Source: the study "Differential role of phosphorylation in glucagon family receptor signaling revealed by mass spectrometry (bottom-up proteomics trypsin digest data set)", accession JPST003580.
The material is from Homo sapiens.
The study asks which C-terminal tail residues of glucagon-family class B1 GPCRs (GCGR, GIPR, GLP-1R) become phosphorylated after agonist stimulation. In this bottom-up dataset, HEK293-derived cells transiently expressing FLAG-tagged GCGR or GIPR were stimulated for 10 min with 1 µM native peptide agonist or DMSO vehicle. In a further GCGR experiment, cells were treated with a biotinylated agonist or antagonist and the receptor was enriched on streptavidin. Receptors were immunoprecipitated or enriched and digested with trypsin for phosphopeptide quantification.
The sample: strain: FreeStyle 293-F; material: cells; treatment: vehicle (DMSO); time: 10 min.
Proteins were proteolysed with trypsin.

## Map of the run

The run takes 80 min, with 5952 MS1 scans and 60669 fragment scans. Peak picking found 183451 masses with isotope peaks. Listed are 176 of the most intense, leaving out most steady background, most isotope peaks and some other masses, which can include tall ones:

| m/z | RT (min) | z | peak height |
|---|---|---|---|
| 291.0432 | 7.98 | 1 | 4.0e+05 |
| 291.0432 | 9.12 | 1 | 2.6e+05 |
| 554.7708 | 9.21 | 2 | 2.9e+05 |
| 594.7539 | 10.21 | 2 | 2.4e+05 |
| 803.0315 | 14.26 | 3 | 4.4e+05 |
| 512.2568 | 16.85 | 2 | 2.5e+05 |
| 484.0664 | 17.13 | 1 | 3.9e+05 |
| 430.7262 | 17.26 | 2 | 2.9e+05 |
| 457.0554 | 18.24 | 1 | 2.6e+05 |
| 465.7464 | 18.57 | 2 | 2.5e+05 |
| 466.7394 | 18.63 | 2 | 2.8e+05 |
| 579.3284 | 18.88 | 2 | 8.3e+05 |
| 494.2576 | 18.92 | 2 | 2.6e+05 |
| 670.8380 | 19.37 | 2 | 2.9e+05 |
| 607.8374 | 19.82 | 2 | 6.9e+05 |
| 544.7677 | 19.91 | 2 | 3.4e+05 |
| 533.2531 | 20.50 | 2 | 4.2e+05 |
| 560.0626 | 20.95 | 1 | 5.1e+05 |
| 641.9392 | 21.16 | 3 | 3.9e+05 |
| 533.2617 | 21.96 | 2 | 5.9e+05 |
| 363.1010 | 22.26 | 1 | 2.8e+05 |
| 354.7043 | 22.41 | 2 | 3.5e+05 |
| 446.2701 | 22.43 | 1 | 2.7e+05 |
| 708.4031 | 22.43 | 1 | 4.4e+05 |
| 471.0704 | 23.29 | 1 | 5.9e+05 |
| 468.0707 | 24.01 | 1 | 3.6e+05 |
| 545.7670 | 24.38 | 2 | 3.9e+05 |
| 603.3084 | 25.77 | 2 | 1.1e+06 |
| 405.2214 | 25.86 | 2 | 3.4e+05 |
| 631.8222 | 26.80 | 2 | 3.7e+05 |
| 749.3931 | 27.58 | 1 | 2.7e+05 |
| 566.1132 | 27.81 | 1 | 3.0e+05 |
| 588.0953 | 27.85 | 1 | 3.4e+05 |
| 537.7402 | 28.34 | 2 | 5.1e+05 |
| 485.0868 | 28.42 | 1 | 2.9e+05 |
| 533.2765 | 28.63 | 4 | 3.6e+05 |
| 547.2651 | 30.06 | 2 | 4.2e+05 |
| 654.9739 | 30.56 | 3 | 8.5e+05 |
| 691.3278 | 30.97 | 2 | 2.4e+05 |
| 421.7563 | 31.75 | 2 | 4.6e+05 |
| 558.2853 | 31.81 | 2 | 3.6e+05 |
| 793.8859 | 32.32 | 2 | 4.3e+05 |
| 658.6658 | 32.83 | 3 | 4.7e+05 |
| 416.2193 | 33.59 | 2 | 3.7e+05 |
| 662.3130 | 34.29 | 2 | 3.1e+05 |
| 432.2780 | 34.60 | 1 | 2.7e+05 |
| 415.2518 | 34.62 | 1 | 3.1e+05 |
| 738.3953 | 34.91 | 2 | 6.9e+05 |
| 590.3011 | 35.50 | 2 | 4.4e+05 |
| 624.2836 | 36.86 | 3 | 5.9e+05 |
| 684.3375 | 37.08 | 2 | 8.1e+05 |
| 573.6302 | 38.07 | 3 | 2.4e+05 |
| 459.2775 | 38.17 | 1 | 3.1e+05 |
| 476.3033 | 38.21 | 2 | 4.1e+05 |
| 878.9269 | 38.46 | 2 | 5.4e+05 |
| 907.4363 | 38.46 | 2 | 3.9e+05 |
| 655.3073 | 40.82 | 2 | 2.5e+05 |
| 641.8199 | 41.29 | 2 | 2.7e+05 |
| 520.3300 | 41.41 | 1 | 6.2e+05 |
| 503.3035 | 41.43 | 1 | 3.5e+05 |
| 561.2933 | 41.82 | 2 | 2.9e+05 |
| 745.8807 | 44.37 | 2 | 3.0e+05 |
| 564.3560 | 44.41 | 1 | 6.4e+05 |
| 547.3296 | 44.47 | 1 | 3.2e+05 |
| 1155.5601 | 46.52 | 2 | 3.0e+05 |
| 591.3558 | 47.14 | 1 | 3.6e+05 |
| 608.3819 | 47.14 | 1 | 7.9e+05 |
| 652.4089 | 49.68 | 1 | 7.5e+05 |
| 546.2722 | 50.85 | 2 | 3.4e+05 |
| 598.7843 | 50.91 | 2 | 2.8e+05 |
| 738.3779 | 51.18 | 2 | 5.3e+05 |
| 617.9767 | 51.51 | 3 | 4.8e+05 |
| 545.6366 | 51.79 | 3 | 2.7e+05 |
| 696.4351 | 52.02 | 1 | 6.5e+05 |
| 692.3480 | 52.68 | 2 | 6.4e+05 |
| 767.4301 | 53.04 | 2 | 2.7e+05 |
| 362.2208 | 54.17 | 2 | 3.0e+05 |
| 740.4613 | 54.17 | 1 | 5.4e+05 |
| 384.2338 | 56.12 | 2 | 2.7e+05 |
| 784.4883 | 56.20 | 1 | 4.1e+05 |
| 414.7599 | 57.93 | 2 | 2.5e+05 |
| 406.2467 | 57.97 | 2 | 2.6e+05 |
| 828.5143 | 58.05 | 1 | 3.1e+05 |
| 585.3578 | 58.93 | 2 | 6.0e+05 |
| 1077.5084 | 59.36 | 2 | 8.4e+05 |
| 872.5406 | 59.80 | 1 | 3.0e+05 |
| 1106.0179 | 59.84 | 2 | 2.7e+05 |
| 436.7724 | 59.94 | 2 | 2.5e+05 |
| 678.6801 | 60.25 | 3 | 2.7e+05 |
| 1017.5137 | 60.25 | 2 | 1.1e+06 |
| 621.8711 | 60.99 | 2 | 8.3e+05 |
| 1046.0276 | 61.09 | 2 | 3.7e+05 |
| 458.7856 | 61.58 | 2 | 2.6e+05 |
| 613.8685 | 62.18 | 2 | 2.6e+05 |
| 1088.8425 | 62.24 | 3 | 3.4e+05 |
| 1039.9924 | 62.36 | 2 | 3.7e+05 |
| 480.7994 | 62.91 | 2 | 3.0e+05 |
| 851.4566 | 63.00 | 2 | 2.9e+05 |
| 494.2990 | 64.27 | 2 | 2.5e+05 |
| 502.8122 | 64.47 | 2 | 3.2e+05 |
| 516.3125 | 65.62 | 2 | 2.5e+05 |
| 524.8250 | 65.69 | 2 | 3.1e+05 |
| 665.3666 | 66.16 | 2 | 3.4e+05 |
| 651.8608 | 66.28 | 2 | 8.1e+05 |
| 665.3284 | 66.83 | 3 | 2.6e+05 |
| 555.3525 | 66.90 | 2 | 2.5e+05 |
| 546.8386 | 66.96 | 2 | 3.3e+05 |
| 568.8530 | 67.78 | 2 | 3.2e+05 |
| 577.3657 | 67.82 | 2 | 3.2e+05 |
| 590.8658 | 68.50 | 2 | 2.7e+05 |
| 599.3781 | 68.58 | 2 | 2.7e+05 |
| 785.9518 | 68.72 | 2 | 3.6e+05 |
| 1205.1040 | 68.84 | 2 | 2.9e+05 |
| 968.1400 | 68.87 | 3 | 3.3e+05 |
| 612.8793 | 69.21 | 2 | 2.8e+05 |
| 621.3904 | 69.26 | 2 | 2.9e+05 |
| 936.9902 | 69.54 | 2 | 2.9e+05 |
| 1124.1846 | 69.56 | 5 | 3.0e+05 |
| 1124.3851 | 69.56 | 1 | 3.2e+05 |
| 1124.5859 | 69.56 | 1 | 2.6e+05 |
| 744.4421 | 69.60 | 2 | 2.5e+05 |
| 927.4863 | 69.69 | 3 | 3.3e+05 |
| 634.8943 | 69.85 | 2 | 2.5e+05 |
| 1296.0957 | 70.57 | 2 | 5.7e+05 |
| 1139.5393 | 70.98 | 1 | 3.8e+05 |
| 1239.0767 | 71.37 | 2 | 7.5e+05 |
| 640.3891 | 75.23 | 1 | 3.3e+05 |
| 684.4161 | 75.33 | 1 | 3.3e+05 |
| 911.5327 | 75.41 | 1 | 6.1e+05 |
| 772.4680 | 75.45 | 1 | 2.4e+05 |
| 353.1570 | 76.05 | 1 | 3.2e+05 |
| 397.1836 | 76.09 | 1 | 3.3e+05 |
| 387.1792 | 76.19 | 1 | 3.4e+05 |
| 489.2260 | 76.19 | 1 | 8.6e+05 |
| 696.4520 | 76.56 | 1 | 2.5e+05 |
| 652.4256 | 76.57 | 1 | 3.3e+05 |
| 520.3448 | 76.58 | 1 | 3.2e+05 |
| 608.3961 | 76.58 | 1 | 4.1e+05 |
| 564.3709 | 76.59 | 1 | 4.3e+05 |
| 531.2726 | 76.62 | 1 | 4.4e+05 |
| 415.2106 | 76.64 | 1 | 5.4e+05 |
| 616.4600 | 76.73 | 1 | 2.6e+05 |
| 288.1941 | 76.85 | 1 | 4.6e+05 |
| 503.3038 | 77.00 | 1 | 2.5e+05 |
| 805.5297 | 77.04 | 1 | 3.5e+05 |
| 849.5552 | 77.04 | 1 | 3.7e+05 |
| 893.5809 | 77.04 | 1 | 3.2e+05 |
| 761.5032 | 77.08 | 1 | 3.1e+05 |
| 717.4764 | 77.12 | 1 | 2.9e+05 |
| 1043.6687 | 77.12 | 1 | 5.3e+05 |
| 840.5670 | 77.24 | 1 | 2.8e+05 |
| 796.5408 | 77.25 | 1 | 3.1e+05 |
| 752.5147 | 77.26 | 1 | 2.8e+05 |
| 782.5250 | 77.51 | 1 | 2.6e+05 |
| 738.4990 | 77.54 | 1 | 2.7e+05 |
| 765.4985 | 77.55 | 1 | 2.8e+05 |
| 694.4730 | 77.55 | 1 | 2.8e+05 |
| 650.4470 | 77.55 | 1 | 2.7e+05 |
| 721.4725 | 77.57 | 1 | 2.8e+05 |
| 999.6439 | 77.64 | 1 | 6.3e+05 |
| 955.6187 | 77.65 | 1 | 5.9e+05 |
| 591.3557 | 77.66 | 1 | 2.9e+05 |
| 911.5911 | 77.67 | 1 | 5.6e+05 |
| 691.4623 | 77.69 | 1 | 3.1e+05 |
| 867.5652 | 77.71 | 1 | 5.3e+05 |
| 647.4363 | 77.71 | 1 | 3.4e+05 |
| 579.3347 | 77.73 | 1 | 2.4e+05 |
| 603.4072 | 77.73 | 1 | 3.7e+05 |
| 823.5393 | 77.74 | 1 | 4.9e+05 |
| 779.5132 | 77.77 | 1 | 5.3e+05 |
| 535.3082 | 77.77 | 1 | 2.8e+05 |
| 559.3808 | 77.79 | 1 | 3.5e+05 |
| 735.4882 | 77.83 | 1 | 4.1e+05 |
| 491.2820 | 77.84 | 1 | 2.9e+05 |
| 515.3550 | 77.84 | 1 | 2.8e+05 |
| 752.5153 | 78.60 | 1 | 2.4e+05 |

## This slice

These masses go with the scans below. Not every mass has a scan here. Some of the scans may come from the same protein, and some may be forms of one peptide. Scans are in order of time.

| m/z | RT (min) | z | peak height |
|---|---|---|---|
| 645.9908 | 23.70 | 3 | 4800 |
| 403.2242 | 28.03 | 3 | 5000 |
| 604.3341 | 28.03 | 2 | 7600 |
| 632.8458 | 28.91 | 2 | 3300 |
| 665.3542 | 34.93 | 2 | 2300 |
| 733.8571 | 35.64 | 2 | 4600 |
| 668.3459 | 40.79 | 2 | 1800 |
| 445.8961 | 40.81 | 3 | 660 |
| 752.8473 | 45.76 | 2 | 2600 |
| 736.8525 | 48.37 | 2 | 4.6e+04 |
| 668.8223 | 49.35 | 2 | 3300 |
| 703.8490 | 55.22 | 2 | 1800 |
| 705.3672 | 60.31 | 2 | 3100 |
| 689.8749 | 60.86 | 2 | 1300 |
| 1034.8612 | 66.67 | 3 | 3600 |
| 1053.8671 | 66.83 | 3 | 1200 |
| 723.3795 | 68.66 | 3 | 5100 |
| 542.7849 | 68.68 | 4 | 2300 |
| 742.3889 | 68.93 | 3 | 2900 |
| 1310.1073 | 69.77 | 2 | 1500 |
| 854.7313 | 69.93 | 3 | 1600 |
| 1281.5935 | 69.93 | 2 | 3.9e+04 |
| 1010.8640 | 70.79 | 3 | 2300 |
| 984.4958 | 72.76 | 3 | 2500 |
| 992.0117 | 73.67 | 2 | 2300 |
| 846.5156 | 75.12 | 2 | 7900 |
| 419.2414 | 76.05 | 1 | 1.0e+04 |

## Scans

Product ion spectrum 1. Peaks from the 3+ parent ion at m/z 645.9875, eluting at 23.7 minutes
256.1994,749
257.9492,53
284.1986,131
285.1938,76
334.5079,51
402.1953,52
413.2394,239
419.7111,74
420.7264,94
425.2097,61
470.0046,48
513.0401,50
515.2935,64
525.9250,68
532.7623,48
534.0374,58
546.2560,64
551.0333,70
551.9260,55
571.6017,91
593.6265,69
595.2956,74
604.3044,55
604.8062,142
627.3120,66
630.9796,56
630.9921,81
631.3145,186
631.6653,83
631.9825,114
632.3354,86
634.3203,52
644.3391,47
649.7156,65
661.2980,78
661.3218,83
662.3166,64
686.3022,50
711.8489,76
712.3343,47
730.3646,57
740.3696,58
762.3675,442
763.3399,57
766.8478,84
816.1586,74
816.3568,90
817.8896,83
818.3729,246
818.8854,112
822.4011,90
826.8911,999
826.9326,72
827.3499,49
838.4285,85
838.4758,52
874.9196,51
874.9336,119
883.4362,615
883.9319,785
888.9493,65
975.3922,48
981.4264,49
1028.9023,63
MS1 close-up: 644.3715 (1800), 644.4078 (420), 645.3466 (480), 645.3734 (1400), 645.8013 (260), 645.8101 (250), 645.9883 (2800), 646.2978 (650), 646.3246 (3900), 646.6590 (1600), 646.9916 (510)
Rank 1: [+57.0215]-LLETTDRPDGHQNNLR [80%]
Peaks accounted for: 826.8911 -> y14++, 883.9319 -> y15++ isotope, 256.1994 -> a2, 883.4362 -> y15++, 762.3675 -> y13++, 818.3729 -> y14-NH3++, 413.2394 -> b3, 284.1986 -> b2, 838.4285 -> y7, 661.3218 -> y11++, 817.8896 -> y14-H2O++, 711.8489 -> y12++, 419.7111 -> y7++, 595.2956 -> y10-NH3++, 627.3120 -> y5-NH3, 730.3646 -> b6, 874.9196 -> y15-NH3++, 644.3391 -> y5

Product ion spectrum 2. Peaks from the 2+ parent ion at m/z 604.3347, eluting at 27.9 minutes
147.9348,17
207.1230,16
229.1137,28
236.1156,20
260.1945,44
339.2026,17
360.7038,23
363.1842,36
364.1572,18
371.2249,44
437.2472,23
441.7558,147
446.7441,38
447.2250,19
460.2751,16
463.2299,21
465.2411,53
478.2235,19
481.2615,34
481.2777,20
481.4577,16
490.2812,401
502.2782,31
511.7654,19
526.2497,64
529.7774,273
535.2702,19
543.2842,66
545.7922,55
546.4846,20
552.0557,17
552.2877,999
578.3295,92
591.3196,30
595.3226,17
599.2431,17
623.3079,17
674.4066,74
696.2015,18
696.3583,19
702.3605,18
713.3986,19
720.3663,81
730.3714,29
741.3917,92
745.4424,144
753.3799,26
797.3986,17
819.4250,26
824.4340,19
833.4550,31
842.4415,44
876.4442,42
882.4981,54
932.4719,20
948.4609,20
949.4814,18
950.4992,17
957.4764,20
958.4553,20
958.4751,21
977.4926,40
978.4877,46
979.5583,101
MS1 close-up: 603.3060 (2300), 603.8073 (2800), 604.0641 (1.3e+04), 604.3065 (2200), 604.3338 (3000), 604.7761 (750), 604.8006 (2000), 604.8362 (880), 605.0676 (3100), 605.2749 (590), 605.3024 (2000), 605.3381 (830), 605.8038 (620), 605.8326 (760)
Rank 1: VEPHATIAEIK [99%]
Peaks accounted for: 490.2812 -> y9++, 441.7558 -> y8++, 745.4424 -> y7, 979.5583 -> y9, 674.4066 -> y6, 545.7922 -> y10-H2O++, 882.4981 -> y8, 260.1945 -> y2, 371.2249 -> y3-H2O, 591.3196 -> internal PHATIA, 819.4250 -> b8, 463.2299 -> b4, 481.2777 -> y9-H2O++, 948.4609 -> b9, 595.3226 -> prec-H2O++, 460.2751 -> y4

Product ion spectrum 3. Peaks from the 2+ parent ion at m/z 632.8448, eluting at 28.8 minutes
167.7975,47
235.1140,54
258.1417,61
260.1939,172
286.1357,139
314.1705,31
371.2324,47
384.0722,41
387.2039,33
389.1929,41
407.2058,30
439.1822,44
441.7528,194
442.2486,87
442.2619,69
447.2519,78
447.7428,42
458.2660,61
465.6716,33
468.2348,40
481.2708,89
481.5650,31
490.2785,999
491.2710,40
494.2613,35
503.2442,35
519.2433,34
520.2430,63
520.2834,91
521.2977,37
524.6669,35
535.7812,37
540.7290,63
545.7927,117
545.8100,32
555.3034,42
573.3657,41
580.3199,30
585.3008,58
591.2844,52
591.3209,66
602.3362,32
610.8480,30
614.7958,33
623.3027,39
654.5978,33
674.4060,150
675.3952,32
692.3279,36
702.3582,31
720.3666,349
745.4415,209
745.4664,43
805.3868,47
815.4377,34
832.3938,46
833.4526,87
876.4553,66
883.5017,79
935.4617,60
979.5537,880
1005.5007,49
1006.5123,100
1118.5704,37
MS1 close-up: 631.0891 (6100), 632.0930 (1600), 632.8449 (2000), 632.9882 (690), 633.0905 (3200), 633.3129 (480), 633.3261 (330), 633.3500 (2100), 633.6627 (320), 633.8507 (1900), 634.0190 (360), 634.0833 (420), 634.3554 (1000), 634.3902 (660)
Against scan 2, the neutral mass is about 57.02 Da heavier. The peaks in common include that scan's y2, y6, y7, y8++, y9 and y9++. Shifted by that mass: scan 2's b4 to 520.2430, b8 to 876.4553, b9 to 1005.5007.
Rank 1: [+57.0215]-VEPHATIAEIK [65%]; alternatively VE[+57.0215]PHATIAEIK [10%]
The doubt is over which residue is modified.
Peaks accounted for (first sequence): 490.2785 -> y9++, 979.5537 -> y9, 745.4415 -> y7, 441.7528 -> y8++, 260.1939 -> y2, 674.4060 -> y6, 286.1357 -> b2, 545.7927 -> y10-H2O++, 520.2834 -> internal PHATI, 481.2708 -> y9-H2O++, 442.2619 -> y4-H2O, 591.3209 -> internal PHATIA, 876.4553 -> b8, 520.2430 -> b4, 258.1417 -> a2, 591.2844 -> b5, 1005.5007 -> b9, 371.2324 -> y3-H2O, 573.3657 -> y5, 1118.5704 -> b10, 692.3279 -> b6, 503.2442 -> b9++, 314.1705 -> internal IAE

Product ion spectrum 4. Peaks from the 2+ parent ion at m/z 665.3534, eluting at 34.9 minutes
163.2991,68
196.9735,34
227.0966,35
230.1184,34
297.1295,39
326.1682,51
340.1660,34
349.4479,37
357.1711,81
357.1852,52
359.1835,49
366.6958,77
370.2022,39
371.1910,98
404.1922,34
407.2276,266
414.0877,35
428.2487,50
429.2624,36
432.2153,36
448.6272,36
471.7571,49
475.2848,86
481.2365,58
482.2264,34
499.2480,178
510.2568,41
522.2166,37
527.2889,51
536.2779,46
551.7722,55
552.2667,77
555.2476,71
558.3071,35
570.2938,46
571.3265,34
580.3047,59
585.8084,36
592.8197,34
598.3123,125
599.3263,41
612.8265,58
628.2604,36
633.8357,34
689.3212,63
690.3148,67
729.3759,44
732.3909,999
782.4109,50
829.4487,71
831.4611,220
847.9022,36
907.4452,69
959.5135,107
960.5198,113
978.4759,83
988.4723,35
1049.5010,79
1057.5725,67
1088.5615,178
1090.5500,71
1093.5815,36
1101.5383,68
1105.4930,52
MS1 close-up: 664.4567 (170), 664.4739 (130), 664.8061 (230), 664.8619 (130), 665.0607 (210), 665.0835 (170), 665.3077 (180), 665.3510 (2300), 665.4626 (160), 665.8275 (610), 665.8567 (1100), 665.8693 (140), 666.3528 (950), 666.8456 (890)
Rank 1: [+57.0215]-LEAQVQELQSK [30%]
Peaks accounted for: 732.3909 -> y6, 407.2276 -> y7-H2O++, 831.4611 -> y7, 499.2480 -> b4, 598.3123 -> b5, 960.5198 -> y8 isotope, 959.5135 -> y8, 371.1910 -> b3, 475.2848 -> y4, 366.6958 -> y6++, 580.3047 -> y10++, 481.2365 -> b4-H2O, 482.2264 -> b4-NH3

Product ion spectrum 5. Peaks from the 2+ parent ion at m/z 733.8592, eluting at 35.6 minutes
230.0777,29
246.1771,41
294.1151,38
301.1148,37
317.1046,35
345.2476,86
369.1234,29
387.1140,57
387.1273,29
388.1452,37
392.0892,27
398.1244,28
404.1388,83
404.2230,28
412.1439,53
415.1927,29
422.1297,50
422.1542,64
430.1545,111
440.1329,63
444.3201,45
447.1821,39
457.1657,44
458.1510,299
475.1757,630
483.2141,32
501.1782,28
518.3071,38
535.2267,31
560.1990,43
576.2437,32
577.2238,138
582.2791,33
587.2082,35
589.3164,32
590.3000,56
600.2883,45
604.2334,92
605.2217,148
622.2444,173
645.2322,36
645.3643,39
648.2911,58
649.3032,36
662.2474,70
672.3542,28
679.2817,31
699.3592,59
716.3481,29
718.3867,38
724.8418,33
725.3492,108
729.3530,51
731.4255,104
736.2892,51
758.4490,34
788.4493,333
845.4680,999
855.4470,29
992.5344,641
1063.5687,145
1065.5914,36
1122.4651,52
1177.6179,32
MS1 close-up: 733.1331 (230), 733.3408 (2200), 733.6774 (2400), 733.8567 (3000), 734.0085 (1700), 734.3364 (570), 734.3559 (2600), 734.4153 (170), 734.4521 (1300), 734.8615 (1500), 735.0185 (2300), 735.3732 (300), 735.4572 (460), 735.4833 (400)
Rank 1: DNSNFTC[+57.0215]LVAIGR [85%]
Peaks accounted for: 788.4493 -> y7, 725.3492 -> prec-NH3++, 662.2474 -> b6-NH3, 560.1990 -> b5-H2O, 317.1046 -> b3, 724.8418 -> prec-H2O++, 679.2817 -> b6, 230.0777 -> b2

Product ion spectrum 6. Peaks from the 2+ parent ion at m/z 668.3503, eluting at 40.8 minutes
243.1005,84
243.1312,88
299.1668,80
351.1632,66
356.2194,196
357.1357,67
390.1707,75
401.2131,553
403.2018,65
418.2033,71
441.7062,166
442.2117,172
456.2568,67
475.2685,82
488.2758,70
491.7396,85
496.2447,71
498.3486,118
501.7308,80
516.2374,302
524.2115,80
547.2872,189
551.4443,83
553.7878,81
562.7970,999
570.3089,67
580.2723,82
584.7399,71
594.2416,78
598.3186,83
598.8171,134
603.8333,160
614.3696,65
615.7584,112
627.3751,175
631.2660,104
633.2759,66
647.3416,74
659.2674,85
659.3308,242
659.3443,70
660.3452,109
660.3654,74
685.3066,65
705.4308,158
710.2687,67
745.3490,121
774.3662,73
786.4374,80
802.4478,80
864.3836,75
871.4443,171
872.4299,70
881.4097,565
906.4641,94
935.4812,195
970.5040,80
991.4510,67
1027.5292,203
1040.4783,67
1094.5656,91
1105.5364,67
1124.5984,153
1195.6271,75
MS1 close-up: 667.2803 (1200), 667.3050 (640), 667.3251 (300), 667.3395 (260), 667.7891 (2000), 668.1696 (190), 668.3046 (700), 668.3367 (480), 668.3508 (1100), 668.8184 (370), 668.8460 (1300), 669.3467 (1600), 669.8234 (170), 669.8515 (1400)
Rank 1: ELLVHLDDPER [99%]
Peaks accounted for: 881.4097 -> y7, 401.2131 -> y3, 516.2374 -> y4, 356.2194 -> b3, 935.4812 -> b8, 547.2872 -> y9++, 603.8333 -> y10++, 705.4308 -> b6, 631.2660 -> y5, 243.1312 -> b2, 802.4478 -> b7-H2O, 864.3836 -> y7-NH3, 659.3443 -> prec-H2O++

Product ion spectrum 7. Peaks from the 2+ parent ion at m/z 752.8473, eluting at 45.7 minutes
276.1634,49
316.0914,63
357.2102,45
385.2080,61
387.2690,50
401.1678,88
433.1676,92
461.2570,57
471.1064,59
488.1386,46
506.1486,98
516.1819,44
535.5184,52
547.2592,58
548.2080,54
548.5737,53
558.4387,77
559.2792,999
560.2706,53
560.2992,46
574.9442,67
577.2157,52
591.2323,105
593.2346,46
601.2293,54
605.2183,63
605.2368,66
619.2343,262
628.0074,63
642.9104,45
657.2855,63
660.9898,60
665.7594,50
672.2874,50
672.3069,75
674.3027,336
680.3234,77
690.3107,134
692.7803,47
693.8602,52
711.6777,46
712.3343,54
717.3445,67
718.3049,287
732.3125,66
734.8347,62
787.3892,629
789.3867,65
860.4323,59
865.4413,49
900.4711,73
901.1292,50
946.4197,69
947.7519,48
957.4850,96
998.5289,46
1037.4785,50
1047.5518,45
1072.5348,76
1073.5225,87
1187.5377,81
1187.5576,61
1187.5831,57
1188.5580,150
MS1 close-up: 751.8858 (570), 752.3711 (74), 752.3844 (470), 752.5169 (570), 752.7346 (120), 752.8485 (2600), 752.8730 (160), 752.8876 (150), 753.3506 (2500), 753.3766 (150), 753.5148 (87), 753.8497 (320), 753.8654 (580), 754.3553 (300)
Rank 1: VW[+31.9898]DDGIIDPADTR [85%]
Peaks accounted for: 559.2792 -> y5, 787.3892 -> y7, 674.3027 -> y6, 718.3049 -> b6, 506.1486 -> internal W[+31.9898]DDG, 957.4850 -> y9, 433.1676 -> b3, 1072.5348 -> y10, 900.4711 -> y8, 946.4197 -> b8, 657.2855 -> y6-NH3, 605.2183 -> b5, 1187.5576 -> y11, 548.2080 -> b4, 276.1634 -> y2

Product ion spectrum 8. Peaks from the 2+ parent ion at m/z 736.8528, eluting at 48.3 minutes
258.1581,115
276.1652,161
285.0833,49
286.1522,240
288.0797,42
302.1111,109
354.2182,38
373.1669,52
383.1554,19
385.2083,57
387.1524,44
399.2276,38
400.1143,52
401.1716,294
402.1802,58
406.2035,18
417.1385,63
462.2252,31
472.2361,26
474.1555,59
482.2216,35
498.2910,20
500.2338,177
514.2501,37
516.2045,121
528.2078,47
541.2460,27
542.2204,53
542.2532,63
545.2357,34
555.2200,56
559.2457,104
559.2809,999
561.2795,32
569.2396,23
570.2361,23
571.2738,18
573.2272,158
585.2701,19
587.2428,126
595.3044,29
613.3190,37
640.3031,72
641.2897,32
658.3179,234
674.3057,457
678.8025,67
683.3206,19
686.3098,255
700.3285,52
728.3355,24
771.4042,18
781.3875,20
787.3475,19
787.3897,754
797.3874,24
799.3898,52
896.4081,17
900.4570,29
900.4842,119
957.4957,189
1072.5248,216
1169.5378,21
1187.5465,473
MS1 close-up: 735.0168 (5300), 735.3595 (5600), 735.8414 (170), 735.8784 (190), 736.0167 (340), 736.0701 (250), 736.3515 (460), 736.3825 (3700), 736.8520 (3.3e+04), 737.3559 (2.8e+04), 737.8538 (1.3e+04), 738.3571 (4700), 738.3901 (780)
Relative to scan 7, the neutral mass is about 31.99 Da lighter. Recurring here: that scan's y2, y5, y6, y7, y9, y10 and y11. Moved by the same mass: scan 7's b5 to 573.2272, b6 to 686.3098.
Rank 1: VWDDGIIDPADTR [99%]
Peaks accounted for: 559.2809 -> y5, 787.3897 -> y7, 1187.5465 -> y11, 674.3057 -> y6, 686.3098 -> b6, 286.1522 -> b2, 658.3179 -> a6, 1072.5248 -> y10, 957.4957 -> y9, 276.1652 -> y2, 573.2272 -> b5, 516.2045 -> b4, 258.1581 -> a2, 302.1111 -> internal WD, 678.8025 -> y12-NH3++, 417.1385 -> internal WDD, 542.2532 -> y5-NH3, 474.1555 -> internal WDDG, 555.2200 -> b5-H2O, 799.3898 -> b7, 288.0797 -> internal DDG, 545.2357 -> a5, 462.2252 -> y4, 728.3355 -> prec-NH3++, 1169.5378 -> y11-H2O, 781.3875 -> b7-H2O, 585.2701 -> y11-H2O++, 771.4042 -> a7, 896.4081 -> b8-H2O

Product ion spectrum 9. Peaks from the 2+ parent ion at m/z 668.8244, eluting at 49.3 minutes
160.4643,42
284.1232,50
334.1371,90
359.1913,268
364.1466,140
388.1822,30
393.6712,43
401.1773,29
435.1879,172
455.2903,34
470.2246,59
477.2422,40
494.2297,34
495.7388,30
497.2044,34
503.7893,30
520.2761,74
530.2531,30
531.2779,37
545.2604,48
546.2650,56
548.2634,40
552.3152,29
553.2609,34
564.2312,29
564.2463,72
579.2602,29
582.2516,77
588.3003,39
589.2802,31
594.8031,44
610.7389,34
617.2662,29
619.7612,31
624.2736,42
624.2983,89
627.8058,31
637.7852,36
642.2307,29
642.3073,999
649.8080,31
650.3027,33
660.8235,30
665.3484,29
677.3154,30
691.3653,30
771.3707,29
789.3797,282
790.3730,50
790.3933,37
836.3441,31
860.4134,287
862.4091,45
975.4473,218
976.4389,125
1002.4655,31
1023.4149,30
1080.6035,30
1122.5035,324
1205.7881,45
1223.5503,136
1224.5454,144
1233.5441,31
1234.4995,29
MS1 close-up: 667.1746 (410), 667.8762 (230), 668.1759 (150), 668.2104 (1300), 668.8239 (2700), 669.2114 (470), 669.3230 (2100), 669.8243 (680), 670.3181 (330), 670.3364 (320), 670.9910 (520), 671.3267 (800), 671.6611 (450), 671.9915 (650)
Rank 1: ITFDAFPGEPDK [99%]
Peaks accounted for: 642.3073 -> y6, 1122.5035 -> y10, 860.4134 -> y8, 789.3797 -> y7, 359.1913 -> y3, 975.4473 -> y9, 435.1879 -> internal TFDA, 1224.5454 -> y11 isotope, 364.1466 -> internal TFD, 1223.5503 -> y11, 334.1371 -> internal FDA, 624.2983 -> y6-H2O, 520.2761 -> a5, 470.2246 -> y4-H2O, 284.1232 -> internal PGE, 545.2604 -> y5, 548.2634 -> b5, 477.2422 -> b4, 530.2531 -> b5-H2O, 771.3707 -> y7-H2O

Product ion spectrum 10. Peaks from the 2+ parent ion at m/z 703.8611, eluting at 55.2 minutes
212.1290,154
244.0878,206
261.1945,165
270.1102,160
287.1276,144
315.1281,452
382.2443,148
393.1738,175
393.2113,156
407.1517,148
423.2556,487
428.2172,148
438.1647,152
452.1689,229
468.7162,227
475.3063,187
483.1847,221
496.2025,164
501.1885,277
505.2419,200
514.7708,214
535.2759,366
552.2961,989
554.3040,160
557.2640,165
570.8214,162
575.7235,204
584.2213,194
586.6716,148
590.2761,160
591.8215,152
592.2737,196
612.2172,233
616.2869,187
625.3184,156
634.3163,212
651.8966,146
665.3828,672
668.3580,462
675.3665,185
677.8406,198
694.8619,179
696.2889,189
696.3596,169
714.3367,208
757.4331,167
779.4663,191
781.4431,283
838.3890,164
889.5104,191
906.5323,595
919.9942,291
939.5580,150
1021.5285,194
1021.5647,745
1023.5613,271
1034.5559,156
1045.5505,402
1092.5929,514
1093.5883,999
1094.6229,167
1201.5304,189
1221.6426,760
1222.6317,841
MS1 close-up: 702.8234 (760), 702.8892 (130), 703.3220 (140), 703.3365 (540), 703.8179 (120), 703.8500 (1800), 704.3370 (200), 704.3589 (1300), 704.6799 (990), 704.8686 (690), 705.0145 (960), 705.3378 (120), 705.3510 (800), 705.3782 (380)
Rank 1: [+57.0215]-GAEADQIIEYLK [70%]
Peaks accounted for: 552.2961 -> y4, 1221.6426 -> y10, 1021.5647 -> y8, 665.3828 -> y5, 906.5323 -> y7, 1092.5929 -> y9, 423.2556 -> y3, 315.1281 -> b3, 535.2759 -> y4-NH3, 501.1885 -> b5, 612.2172 -> b6-NH3, 483.1847 -> b5-H2O, 889.5104 -> y7-NH3, 694.8619 -> prec-H2O++, 838.3890 -> b8-NH3

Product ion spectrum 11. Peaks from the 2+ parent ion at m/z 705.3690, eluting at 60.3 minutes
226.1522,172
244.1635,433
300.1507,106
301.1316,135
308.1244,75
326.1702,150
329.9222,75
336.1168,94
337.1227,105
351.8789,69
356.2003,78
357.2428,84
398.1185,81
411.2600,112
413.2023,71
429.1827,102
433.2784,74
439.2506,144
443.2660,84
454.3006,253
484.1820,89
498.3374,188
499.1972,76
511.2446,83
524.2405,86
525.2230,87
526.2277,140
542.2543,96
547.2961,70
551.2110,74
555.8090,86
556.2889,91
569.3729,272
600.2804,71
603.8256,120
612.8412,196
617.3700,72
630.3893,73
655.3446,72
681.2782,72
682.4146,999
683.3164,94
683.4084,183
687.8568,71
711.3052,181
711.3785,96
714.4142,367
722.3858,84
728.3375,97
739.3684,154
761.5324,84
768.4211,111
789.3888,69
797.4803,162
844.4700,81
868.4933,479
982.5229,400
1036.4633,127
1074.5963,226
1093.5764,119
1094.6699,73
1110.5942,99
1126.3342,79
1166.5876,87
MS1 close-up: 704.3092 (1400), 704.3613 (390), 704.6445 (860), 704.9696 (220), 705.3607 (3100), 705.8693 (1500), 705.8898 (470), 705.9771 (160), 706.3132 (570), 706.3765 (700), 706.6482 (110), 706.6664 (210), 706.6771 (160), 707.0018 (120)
Rank 1: GELQNWPDLLPK [99%]
Peaks accounted for: 682.4146 -> y6, 868.4933 -> y7, 244.1635 -> y2, 982.5229 -> y8, 711.3052 -> b6-NH3, 326.1702 -> internal PDL, 301.1316 -> internal NW, 1036.4633 -> b9-NH3, 603.8256 -> y10-NH3++, 1093.5764 -> y9-NH3, 300.1507 -> b3, 1110.5942 -> y9, 728.3375 -> b6, 542.2543 -> b5, 525.2230 -> b5-NH3, 1166.5876 -> b10, 524.2405 -> b5-H2O, 555.8090 -> y9++, 357.2428 -> y3, 547.2961 -> y9-NH3++

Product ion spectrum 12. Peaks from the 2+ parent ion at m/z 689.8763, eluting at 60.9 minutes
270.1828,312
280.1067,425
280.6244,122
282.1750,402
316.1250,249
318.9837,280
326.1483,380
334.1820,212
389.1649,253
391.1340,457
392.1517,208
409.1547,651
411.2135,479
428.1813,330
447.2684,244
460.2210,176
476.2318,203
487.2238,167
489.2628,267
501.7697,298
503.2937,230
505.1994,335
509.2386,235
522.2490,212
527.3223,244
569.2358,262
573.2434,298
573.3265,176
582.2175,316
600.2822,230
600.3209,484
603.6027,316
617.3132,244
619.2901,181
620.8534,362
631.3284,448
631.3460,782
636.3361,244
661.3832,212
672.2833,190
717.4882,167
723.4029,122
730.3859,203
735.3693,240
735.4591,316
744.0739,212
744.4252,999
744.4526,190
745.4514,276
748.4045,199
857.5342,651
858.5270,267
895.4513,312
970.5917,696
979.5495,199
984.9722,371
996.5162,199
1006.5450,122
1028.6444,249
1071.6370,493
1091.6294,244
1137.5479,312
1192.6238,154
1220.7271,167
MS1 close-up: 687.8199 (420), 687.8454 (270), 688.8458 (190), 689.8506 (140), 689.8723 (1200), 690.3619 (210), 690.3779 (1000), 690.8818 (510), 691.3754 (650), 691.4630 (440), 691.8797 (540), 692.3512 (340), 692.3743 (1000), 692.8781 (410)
Rank 1: C[+57.0215]FTLIIQSLQR [99%]
Peaks accounted for: 744.4252 -> y6, 631.3460 -> y5, 970.5917 -> y8, 409.1547 -> b3, 857.5342 -> y7, 1071.6370 -> y9, 391.1340 -> b3-H2O, 280.1067 -> a2, 527.3223 -> y9-H2O++, 617.3132 -> b5-H2O, 503.2937 -> y4, 730.3859 -> b6-H2O, 748.4045 -> b6

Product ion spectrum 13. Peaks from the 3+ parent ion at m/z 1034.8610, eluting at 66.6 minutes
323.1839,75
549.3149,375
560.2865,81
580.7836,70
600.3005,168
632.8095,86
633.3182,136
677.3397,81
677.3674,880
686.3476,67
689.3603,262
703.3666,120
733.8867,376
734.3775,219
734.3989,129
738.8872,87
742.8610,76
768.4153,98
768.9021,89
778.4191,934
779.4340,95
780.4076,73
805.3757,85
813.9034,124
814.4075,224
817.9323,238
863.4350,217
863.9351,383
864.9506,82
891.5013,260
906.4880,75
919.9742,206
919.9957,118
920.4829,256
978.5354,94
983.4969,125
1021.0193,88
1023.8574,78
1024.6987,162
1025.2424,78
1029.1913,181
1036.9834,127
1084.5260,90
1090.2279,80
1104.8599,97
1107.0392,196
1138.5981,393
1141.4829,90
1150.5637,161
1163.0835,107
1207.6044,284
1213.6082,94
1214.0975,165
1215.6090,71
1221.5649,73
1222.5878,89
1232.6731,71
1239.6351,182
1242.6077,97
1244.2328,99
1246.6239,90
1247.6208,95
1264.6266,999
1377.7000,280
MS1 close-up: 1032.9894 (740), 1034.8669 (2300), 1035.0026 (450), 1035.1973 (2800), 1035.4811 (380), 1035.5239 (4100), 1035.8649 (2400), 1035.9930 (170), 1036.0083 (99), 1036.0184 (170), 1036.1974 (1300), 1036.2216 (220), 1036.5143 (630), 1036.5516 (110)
Rank 1: AAAYNLVQHGITNLC[+57.0215]VIGGDGSLTGANIFR [99%]
Peaks accounted for: 1264.6266 -> y13, 778.4191 -> y7, 677.3674 -> y6, 1138.5981 -> b11, 863.9351 -> b16++ isotope, 733.8867 -> b14++, 549.3149 -> y4, 1207.6044 -> y12, 1377.7000 -> y14, 689.3603 -> y14++, 891.5013 -> y8, 920.4829 -> b17++ isotope, 814.4075 -> b8-NH3, 863.4350 -> b16++, 919.9742 -> b17++, 1239.6351 -> b12, 1029.1913 -> prec-NH3+++, 1150.5637 -> y11, 813.9034 -> b15++, 703.3666 -> b7, 1163.0835 -> b23++, 1247.6208 -> y13-NH3, 1213.6082 -> b24++, 978.5354 -> y9, 1246.6239 -> y13-H2O, 738.8872 -> y15++, 632.8095 -> y13++, 677.3397 -> b13++, 686.3476 -> b7-NH3

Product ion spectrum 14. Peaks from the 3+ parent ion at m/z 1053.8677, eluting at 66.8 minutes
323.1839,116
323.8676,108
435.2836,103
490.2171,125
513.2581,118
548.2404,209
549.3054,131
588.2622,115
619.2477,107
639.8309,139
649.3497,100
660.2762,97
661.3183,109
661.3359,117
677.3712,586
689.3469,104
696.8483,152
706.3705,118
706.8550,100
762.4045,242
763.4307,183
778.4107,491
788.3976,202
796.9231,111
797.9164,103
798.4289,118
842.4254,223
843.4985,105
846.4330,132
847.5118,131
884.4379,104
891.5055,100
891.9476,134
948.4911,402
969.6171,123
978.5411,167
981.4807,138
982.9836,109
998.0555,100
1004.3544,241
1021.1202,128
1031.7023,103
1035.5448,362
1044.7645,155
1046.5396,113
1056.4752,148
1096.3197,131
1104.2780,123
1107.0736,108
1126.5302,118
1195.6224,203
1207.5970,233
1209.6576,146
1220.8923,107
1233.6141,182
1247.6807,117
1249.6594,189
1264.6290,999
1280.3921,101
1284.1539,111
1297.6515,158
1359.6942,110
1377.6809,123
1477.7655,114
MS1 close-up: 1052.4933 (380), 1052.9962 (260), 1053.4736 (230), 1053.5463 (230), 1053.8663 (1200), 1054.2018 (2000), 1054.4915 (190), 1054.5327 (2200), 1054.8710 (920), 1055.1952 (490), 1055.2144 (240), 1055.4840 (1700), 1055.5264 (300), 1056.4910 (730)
Rank 1: [+57.0215]-AAAYNLVQHGITNLC[+57.0215]VIGGDGSLTGANIFR [45%]
Peaks accounted for: 1264.6290 -> y13, 677.3712 -> y6, 778.4107 -> y7, 948.4911 -> b17++, 1035.5448 -> y10, 762.4045 -> b14++, 1207.5970 -> y12, 842.4254 -> b15++, 548.2404 -> b5, 1195.6224 -> b11, 1233.6141 -> b24-NH3++, 978.5411 -> y9, 1297.6515 -> b26-NH3++, 696.8483 -> b13-H2O++, 639.8309 -> b12-H2O++, 891.9476 -> b16++, 549.3054 -> y4, 513.2581 -> b9++, 1126.5302 -> b22-NH3++, 661.3359 -> b6, 1359.6942 -> y14-H2O, 982.9836 -> y19++, 689.3469 -> y14++, 891.5055 -> y8

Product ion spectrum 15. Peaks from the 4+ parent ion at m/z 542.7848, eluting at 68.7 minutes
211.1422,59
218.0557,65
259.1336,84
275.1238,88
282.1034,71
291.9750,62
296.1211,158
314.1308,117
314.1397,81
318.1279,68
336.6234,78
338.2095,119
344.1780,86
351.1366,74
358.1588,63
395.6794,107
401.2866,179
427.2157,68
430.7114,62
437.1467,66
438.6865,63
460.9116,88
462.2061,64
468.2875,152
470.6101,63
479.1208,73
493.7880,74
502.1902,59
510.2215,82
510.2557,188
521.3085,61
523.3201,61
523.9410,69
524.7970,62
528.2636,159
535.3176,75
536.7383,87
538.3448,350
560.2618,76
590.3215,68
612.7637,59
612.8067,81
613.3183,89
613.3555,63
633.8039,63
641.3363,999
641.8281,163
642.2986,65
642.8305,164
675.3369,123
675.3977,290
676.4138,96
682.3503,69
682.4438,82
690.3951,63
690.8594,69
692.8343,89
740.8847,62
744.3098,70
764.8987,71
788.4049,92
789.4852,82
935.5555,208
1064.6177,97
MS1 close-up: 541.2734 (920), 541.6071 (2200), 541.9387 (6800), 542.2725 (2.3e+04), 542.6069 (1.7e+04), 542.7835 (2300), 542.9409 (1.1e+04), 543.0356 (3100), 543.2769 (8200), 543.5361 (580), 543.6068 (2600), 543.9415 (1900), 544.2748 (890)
Rank 1: LPSETIFVGC[+57.0215]EFLHHLLR [99%]
Peaks accounted for: 641.3363 -> y10++, 538.3448 -> y4, 675.3977 -> y5, 935.5555 -> y7, 510.2557 -> b5-H2O, 401.2866 -> y3, 528.2636 -> b5, 468.2875 -> y7++, 675.3369 -> internal PSETIF, 338.2095 -> y5++, 1064.6177 -> y8, 788.4049 -> b7, 460.9116 -> y11+++, 275.1238 -> internal HH, 344.1780 -> internal ETI, 612.8067 -> y9++, 682.3503 -> y11-NH3++, 690.8594 -> y11++, 318.1279 -> internal SET, 427.2157 -> b4, 437.1467 -> internal C[+57.0215]EF, 211.1422 -> b2

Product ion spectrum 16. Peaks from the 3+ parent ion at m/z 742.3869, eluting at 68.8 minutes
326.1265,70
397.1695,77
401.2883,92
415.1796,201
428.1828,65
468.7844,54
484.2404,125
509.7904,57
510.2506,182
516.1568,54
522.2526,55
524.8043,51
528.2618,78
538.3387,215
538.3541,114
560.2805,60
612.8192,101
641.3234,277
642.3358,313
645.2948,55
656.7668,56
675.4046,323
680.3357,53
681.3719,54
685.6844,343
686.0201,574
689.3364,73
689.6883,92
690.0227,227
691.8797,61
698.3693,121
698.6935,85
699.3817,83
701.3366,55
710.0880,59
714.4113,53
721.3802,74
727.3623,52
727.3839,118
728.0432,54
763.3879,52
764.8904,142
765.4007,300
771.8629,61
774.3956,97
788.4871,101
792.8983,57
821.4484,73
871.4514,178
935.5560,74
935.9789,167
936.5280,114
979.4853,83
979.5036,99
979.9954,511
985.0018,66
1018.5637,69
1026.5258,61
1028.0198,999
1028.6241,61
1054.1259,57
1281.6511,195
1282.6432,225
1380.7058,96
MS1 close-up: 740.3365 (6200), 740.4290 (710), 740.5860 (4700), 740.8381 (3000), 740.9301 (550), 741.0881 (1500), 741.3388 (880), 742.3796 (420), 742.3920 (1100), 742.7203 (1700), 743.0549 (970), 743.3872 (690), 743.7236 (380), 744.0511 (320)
Rank 1: no peptide assigned

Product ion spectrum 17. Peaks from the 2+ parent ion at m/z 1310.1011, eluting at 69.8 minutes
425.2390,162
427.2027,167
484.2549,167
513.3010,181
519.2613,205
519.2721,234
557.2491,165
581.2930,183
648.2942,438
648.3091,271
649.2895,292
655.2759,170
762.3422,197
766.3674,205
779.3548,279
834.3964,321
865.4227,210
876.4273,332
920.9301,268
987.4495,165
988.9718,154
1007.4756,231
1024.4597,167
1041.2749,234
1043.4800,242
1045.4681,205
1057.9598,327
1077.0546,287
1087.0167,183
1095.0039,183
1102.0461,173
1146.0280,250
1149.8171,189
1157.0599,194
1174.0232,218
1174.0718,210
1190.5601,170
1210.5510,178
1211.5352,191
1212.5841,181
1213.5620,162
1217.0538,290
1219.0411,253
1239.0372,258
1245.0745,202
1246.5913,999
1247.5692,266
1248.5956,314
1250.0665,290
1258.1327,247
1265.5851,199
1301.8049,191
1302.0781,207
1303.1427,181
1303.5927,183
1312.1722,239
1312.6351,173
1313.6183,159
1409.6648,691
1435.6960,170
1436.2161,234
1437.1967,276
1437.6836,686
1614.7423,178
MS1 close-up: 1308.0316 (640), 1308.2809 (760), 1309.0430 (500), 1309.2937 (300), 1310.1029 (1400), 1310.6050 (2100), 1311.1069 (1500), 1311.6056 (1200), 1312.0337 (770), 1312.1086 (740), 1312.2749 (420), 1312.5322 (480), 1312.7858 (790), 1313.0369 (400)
Rank 1: SVSLTC[+57.0215]MINGFYPSDISVEWE[+57.0215]K [30%]; alternatively SVSLTC[+57.0215]MINGFYPSDISVE[+57.0215]WEK [5%]
The doubt is over which residue is modified.
Peaks accounted for (first sequence): 1246.5913 -> y10, 1409.6648 -> y11, 648.2942 -> y4, 1057.9598 -> y17-NH3++, 834.3964 -> y6, 1217.0538 -> y20++, 779.3548 -> b7, 648.3091 -> b6, 920.9301 -> y15++, 519.2613 -> y3, 1045.4681 -> b10-H2O, 1210.5510 -> b11

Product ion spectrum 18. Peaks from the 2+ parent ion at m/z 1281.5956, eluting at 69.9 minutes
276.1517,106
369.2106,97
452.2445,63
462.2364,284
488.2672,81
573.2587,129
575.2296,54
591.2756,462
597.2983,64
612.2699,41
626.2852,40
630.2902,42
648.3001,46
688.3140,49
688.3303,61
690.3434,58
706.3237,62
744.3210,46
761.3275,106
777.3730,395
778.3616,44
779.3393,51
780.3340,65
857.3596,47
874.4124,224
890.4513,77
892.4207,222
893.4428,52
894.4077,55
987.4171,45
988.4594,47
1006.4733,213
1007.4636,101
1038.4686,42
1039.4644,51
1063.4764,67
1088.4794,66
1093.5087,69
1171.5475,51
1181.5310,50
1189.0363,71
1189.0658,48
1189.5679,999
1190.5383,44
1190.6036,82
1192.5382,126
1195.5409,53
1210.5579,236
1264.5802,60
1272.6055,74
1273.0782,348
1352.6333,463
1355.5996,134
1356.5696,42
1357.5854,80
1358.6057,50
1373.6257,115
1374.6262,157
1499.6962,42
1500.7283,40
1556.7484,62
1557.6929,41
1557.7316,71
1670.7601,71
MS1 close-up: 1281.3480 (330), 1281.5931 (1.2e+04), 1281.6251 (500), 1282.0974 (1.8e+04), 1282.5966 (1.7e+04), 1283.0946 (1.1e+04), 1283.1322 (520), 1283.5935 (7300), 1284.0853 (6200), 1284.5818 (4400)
Rank 1: SVSLTC[+57.0215]MINGFYPSDISVEWEK [99%]
Peaks accounted for: 1189.5679 -> y10, 1352.6333 -> y11, 591.2756 -> y4, 777.3730 -> y6, 1273.0782 -> prec-NH3++, 462.2364 -> y3, 1210.5579 -> b11, 874.4124 -> b8-H2O, 892.4207 -> b8, 1006.4733 -> b9, 1374.6262 -> b12 isotope, 1355.5996 -> b12-H2O, 573.2587 -> y4-H2O, 1192.5382 -> b11-H2O, 1373.6257 -> b12, 276.1517 -> y2, 761.3275 -> b7-H2O, 369.2106 -> b4-H2O, 488.2672 -> b5, 890.4513 -> y7, 1272.6055 -> prec-H2O++, 1670.7601 -> y14, 1063.4764 -> b10, 1088.4794 -> y18++, 1556.7484 -> y13, 690.3434 -> y5, 779.3393 -> b7, 1171.5475 -> y10-H2O, 988.4594 -> b9-H2O, 648.3001 -> b6, 1499.6962 -> y12, 630.2902 -> b6-H2O, 1356.5696 -> b12-NH3, 1557.6929 -> b14

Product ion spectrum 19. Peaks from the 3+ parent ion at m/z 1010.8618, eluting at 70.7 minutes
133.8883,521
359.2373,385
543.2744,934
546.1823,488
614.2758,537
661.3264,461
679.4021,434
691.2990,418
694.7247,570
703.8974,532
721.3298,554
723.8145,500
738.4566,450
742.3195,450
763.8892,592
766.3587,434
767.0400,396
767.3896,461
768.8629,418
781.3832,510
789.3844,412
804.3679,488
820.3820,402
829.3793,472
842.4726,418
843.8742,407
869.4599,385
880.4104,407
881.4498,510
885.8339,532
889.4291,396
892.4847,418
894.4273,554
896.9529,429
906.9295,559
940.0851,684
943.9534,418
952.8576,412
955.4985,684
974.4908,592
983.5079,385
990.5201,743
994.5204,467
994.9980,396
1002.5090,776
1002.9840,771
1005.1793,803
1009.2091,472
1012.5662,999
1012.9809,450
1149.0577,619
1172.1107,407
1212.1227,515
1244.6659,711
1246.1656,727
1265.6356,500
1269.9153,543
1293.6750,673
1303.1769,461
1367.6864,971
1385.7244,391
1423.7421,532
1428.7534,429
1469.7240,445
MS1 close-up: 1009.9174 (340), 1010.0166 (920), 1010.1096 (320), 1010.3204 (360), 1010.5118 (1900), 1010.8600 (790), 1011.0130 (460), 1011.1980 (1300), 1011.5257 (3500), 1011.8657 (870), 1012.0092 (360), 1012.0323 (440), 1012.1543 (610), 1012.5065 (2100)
Rank 1: none found

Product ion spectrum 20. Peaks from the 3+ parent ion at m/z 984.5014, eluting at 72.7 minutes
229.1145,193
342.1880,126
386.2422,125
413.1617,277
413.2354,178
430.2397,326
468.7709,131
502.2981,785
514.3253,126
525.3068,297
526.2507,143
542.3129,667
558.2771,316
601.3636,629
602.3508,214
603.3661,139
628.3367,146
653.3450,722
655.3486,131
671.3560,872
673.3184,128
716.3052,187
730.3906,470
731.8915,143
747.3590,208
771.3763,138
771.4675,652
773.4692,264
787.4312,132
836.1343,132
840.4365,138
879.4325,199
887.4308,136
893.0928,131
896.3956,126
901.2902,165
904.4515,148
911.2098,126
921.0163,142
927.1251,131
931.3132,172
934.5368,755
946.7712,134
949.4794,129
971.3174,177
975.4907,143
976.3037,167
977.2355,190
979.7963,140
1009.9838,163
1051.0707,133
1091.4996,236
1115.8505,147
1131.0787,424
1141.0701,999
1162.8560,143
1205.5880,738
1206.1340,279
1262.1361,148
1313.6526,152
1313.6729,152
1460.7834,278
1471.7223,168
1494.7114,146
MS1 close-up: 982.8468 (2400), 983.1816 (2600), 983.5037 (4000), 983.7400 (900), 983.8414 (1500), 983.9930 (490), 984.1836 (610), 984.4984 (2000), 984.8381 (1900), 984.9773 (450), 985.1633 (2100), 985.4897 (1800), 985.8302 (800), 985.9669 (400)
Rank 1: LDVTIEPSEEPLFPADELYGIVGANLK + a sodium ion in place of a proton (+21.982 Da) (site open) [40%]
Peaks accounted for: 1141.0701 -> y21++, 671.3560 -> b6, 502.2981 -> y5, 934.5368 -> y9, 1205.5880 -> y22++, 653.3450 -> b6-H2O, 542.3129 -> b5, 771.4675 -> y8, 601.3636 -> y6, 730.3906 -> y14++, 413.1617 -> internal PADE, 229.1145 -> b2, 1262.1361 -> y23++, 526.2507 -> internal PADEL, 514.3253 -> a5, 386.2422 -> y8++

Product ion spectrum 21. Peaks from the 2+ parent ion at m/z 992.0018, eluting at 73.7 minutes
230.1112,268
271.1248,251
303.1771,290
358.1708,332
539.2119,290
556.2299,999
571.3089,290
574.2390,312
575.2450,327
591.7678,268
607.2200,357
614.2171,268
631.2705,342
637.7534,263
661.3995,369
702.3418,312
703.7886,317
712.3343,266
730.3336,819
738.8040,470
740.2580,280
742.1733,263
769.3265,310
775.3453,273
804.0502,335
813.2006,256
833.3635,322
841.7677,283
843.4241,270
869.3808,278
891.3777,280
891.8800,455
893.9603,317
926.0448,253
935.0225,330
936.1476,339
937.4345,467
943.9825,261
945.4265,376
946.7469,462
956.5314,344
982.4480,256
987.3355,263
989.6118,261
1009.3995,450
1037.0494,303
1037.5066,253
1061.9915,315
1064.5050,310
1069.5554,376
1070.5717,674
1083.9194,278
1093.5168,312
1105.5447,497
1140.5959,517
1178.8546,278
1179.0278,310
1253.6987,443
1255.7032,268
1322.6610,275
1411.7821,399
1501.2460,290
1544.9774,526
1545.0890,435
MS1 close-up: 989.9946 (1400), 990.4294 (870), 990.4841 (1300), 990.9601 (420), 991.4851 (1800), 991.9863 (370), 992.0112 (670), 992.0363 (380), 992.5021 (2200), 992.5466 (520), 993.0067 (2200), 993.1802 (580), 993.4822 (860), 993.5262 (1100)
Rank 1: [+57.0215]-AGATSEGVLANFFNSLLSK [35%]
Peaks accounted for: 556.2299 -> b6-H2O, 730.3336 -> b8, 1140.5959 -> y10, 1253.6987 -> y11, 1069.5554 -> y9, 661.3995 -> y6, 631.2705 -> b7, 358.1708 -> b4, 574.2390 -> b6, 702.3418 -> a8, 1322.6610 -> b13, 843.4241 -> b9, 230.1112 -> internal GAT, 712.3343 -> b8-H2O

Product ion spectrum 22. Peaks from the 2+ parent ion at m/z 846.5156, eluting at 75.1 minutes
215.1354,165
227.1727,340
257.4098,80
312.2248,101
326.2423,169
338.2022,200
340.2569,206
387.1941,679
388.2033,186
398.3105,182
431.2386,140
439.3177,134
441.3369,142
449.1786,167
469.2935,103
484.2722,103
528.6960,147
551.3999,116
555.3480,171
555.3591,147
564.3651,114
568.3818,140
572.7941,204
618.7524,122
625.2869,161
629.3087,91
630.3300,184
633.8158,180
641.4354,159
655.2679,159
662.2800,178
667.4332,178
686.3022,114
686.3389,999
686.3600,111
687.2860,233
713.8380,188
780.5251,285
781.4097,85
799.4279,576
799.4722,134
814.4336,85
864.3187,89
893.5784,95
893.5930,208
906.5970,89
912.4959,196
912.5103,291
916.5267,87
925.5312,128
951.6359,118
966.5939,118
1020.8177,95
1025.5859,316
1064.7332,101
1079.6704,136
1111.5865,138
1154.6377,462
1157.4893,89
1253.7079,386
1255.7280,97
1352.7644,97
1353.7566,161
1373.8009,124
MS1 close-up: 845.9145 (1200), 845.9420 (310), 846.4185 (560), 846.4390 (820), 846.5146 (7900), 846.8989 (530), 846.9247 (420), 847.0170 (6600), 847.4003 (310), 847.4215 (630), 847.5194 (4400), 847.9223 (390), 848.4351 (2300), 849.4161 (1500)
Rank 1: LLIVVELLLGEIPDR [99%]
Peaks accounted for: 686.3389 -> y6, 387.1941 -> y3, 799.4279 -> y7, 1154.6377 -> y10, 1253.7079 -> y11, 227.1727 -> b2, 1025.5859 -> y9, 912.5103 -> y8, 780.5251 -> b7, 893.5930 -> b8, 340.2569 -> b3, 667.4332 -> b6, 326.2423 -> internal LIV, 439.3177 -> b4, 312.2248 -> internal IVV, 1352.7644 -> y12, 629.3087 -> y5, 781.4097 -> y7-H2O

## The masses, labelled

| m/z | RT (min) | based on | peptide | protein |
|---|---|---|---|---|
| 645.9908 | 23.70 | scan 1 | [+57.0215]-LLETTDRPDGHQNNLR (uncertain) | KPNB1, if the peptide is right |
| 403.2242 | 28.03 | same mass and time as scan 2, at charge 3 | VEPHATIAEIK | TECR |
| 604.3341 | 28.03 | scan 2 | VEPHATIAEIK | TECR |
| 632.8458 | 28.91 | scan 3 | [+57.0215]-VEPHATIAEIK (uncertain) | TECR, if the peptide is right |
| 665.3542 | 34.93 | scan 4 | [+57.0215]-LEAQVQELQSK (only a guess) | MYH11, if the peptide is right |
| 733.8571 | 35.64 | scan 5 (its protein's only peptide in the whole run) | DNSNFTC[+57.0215]LVAIGR | BMAL2 (rests on one peptide) |
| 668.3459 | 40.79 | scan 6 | ELLVHLDDPER | DNAAF5 |
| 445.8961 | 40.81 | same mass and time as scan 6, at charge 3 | ELLVHLDDPER | DNAAF5 |
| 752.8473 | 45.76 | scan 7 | VW[+31.9898]DDGIIDPADTR | MCCC2 |
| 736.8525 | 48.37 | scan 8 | VWDDGIIDPADTR | MCCC2 |
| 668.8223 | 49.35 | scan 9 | ITFDAFPGEPDK | AIMP1 |
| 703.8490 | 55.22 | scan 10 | [+57.0215]-GAEADQIIEYLK (uncertain) | AIMP1, if the peptide is right |
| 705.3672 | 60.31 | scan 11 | GELQNWPDLLPK | TNPO1 |
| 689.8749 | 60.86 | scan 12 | C[+57.0215]FTLIIQSLQR | ZWILCH |
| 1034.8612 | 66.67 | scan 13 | AAAYNLVQHGITNLC[+57.0215]VIGGDGSLTGANIFR | PFKL |
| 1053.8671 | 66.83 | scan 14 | [+57.0215]-AAAYNLVQHGITNLC[+57.0215]VIGGDGSLTGANIFR (only a guess) | PFKL, if the peptide is right |
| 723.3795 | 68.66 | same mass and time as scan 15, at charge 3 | LPSETIFVGC[+57.0215]EFLHHLLR | GEMIN4 |
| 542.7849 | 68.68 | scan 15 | LPSETIFVGC[+57.0215]EFLHHLLR | GEMIN4 |
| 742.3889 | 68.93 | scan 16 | unassigned | - |
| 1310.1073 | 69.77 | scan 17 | SVSLTC[+57.0215]MINGFYPSDISVEWE[+57.0215]K (only a guess) | - |
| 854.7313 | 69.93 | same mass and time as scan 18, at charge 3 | SVSLTC[+57.0215]MINGFYPSDISVEWEK | - |
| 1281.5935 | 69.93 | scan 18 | SVSLTC[+57.0215]MINGFYPSDISVEWEK | - |
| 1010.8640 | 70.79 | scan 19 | unassigned | - |
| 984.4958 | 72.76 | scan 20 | LDVTIEPSEEPLFPADELYGIVGANLK, carrying a sodium ion in place of a proton (+21.982 Da) at an undetermined site (only a guess) | MCCC2, if the peptide is right |
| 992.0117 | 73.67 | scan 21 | [+57.0215]-AGATSEGVLANFFNSLLSK (only a guess) | DYNC1LI1, if the peptide is right |
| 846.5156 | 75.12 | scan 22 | LLIVVELLLGEIPDR | PSMD3 |
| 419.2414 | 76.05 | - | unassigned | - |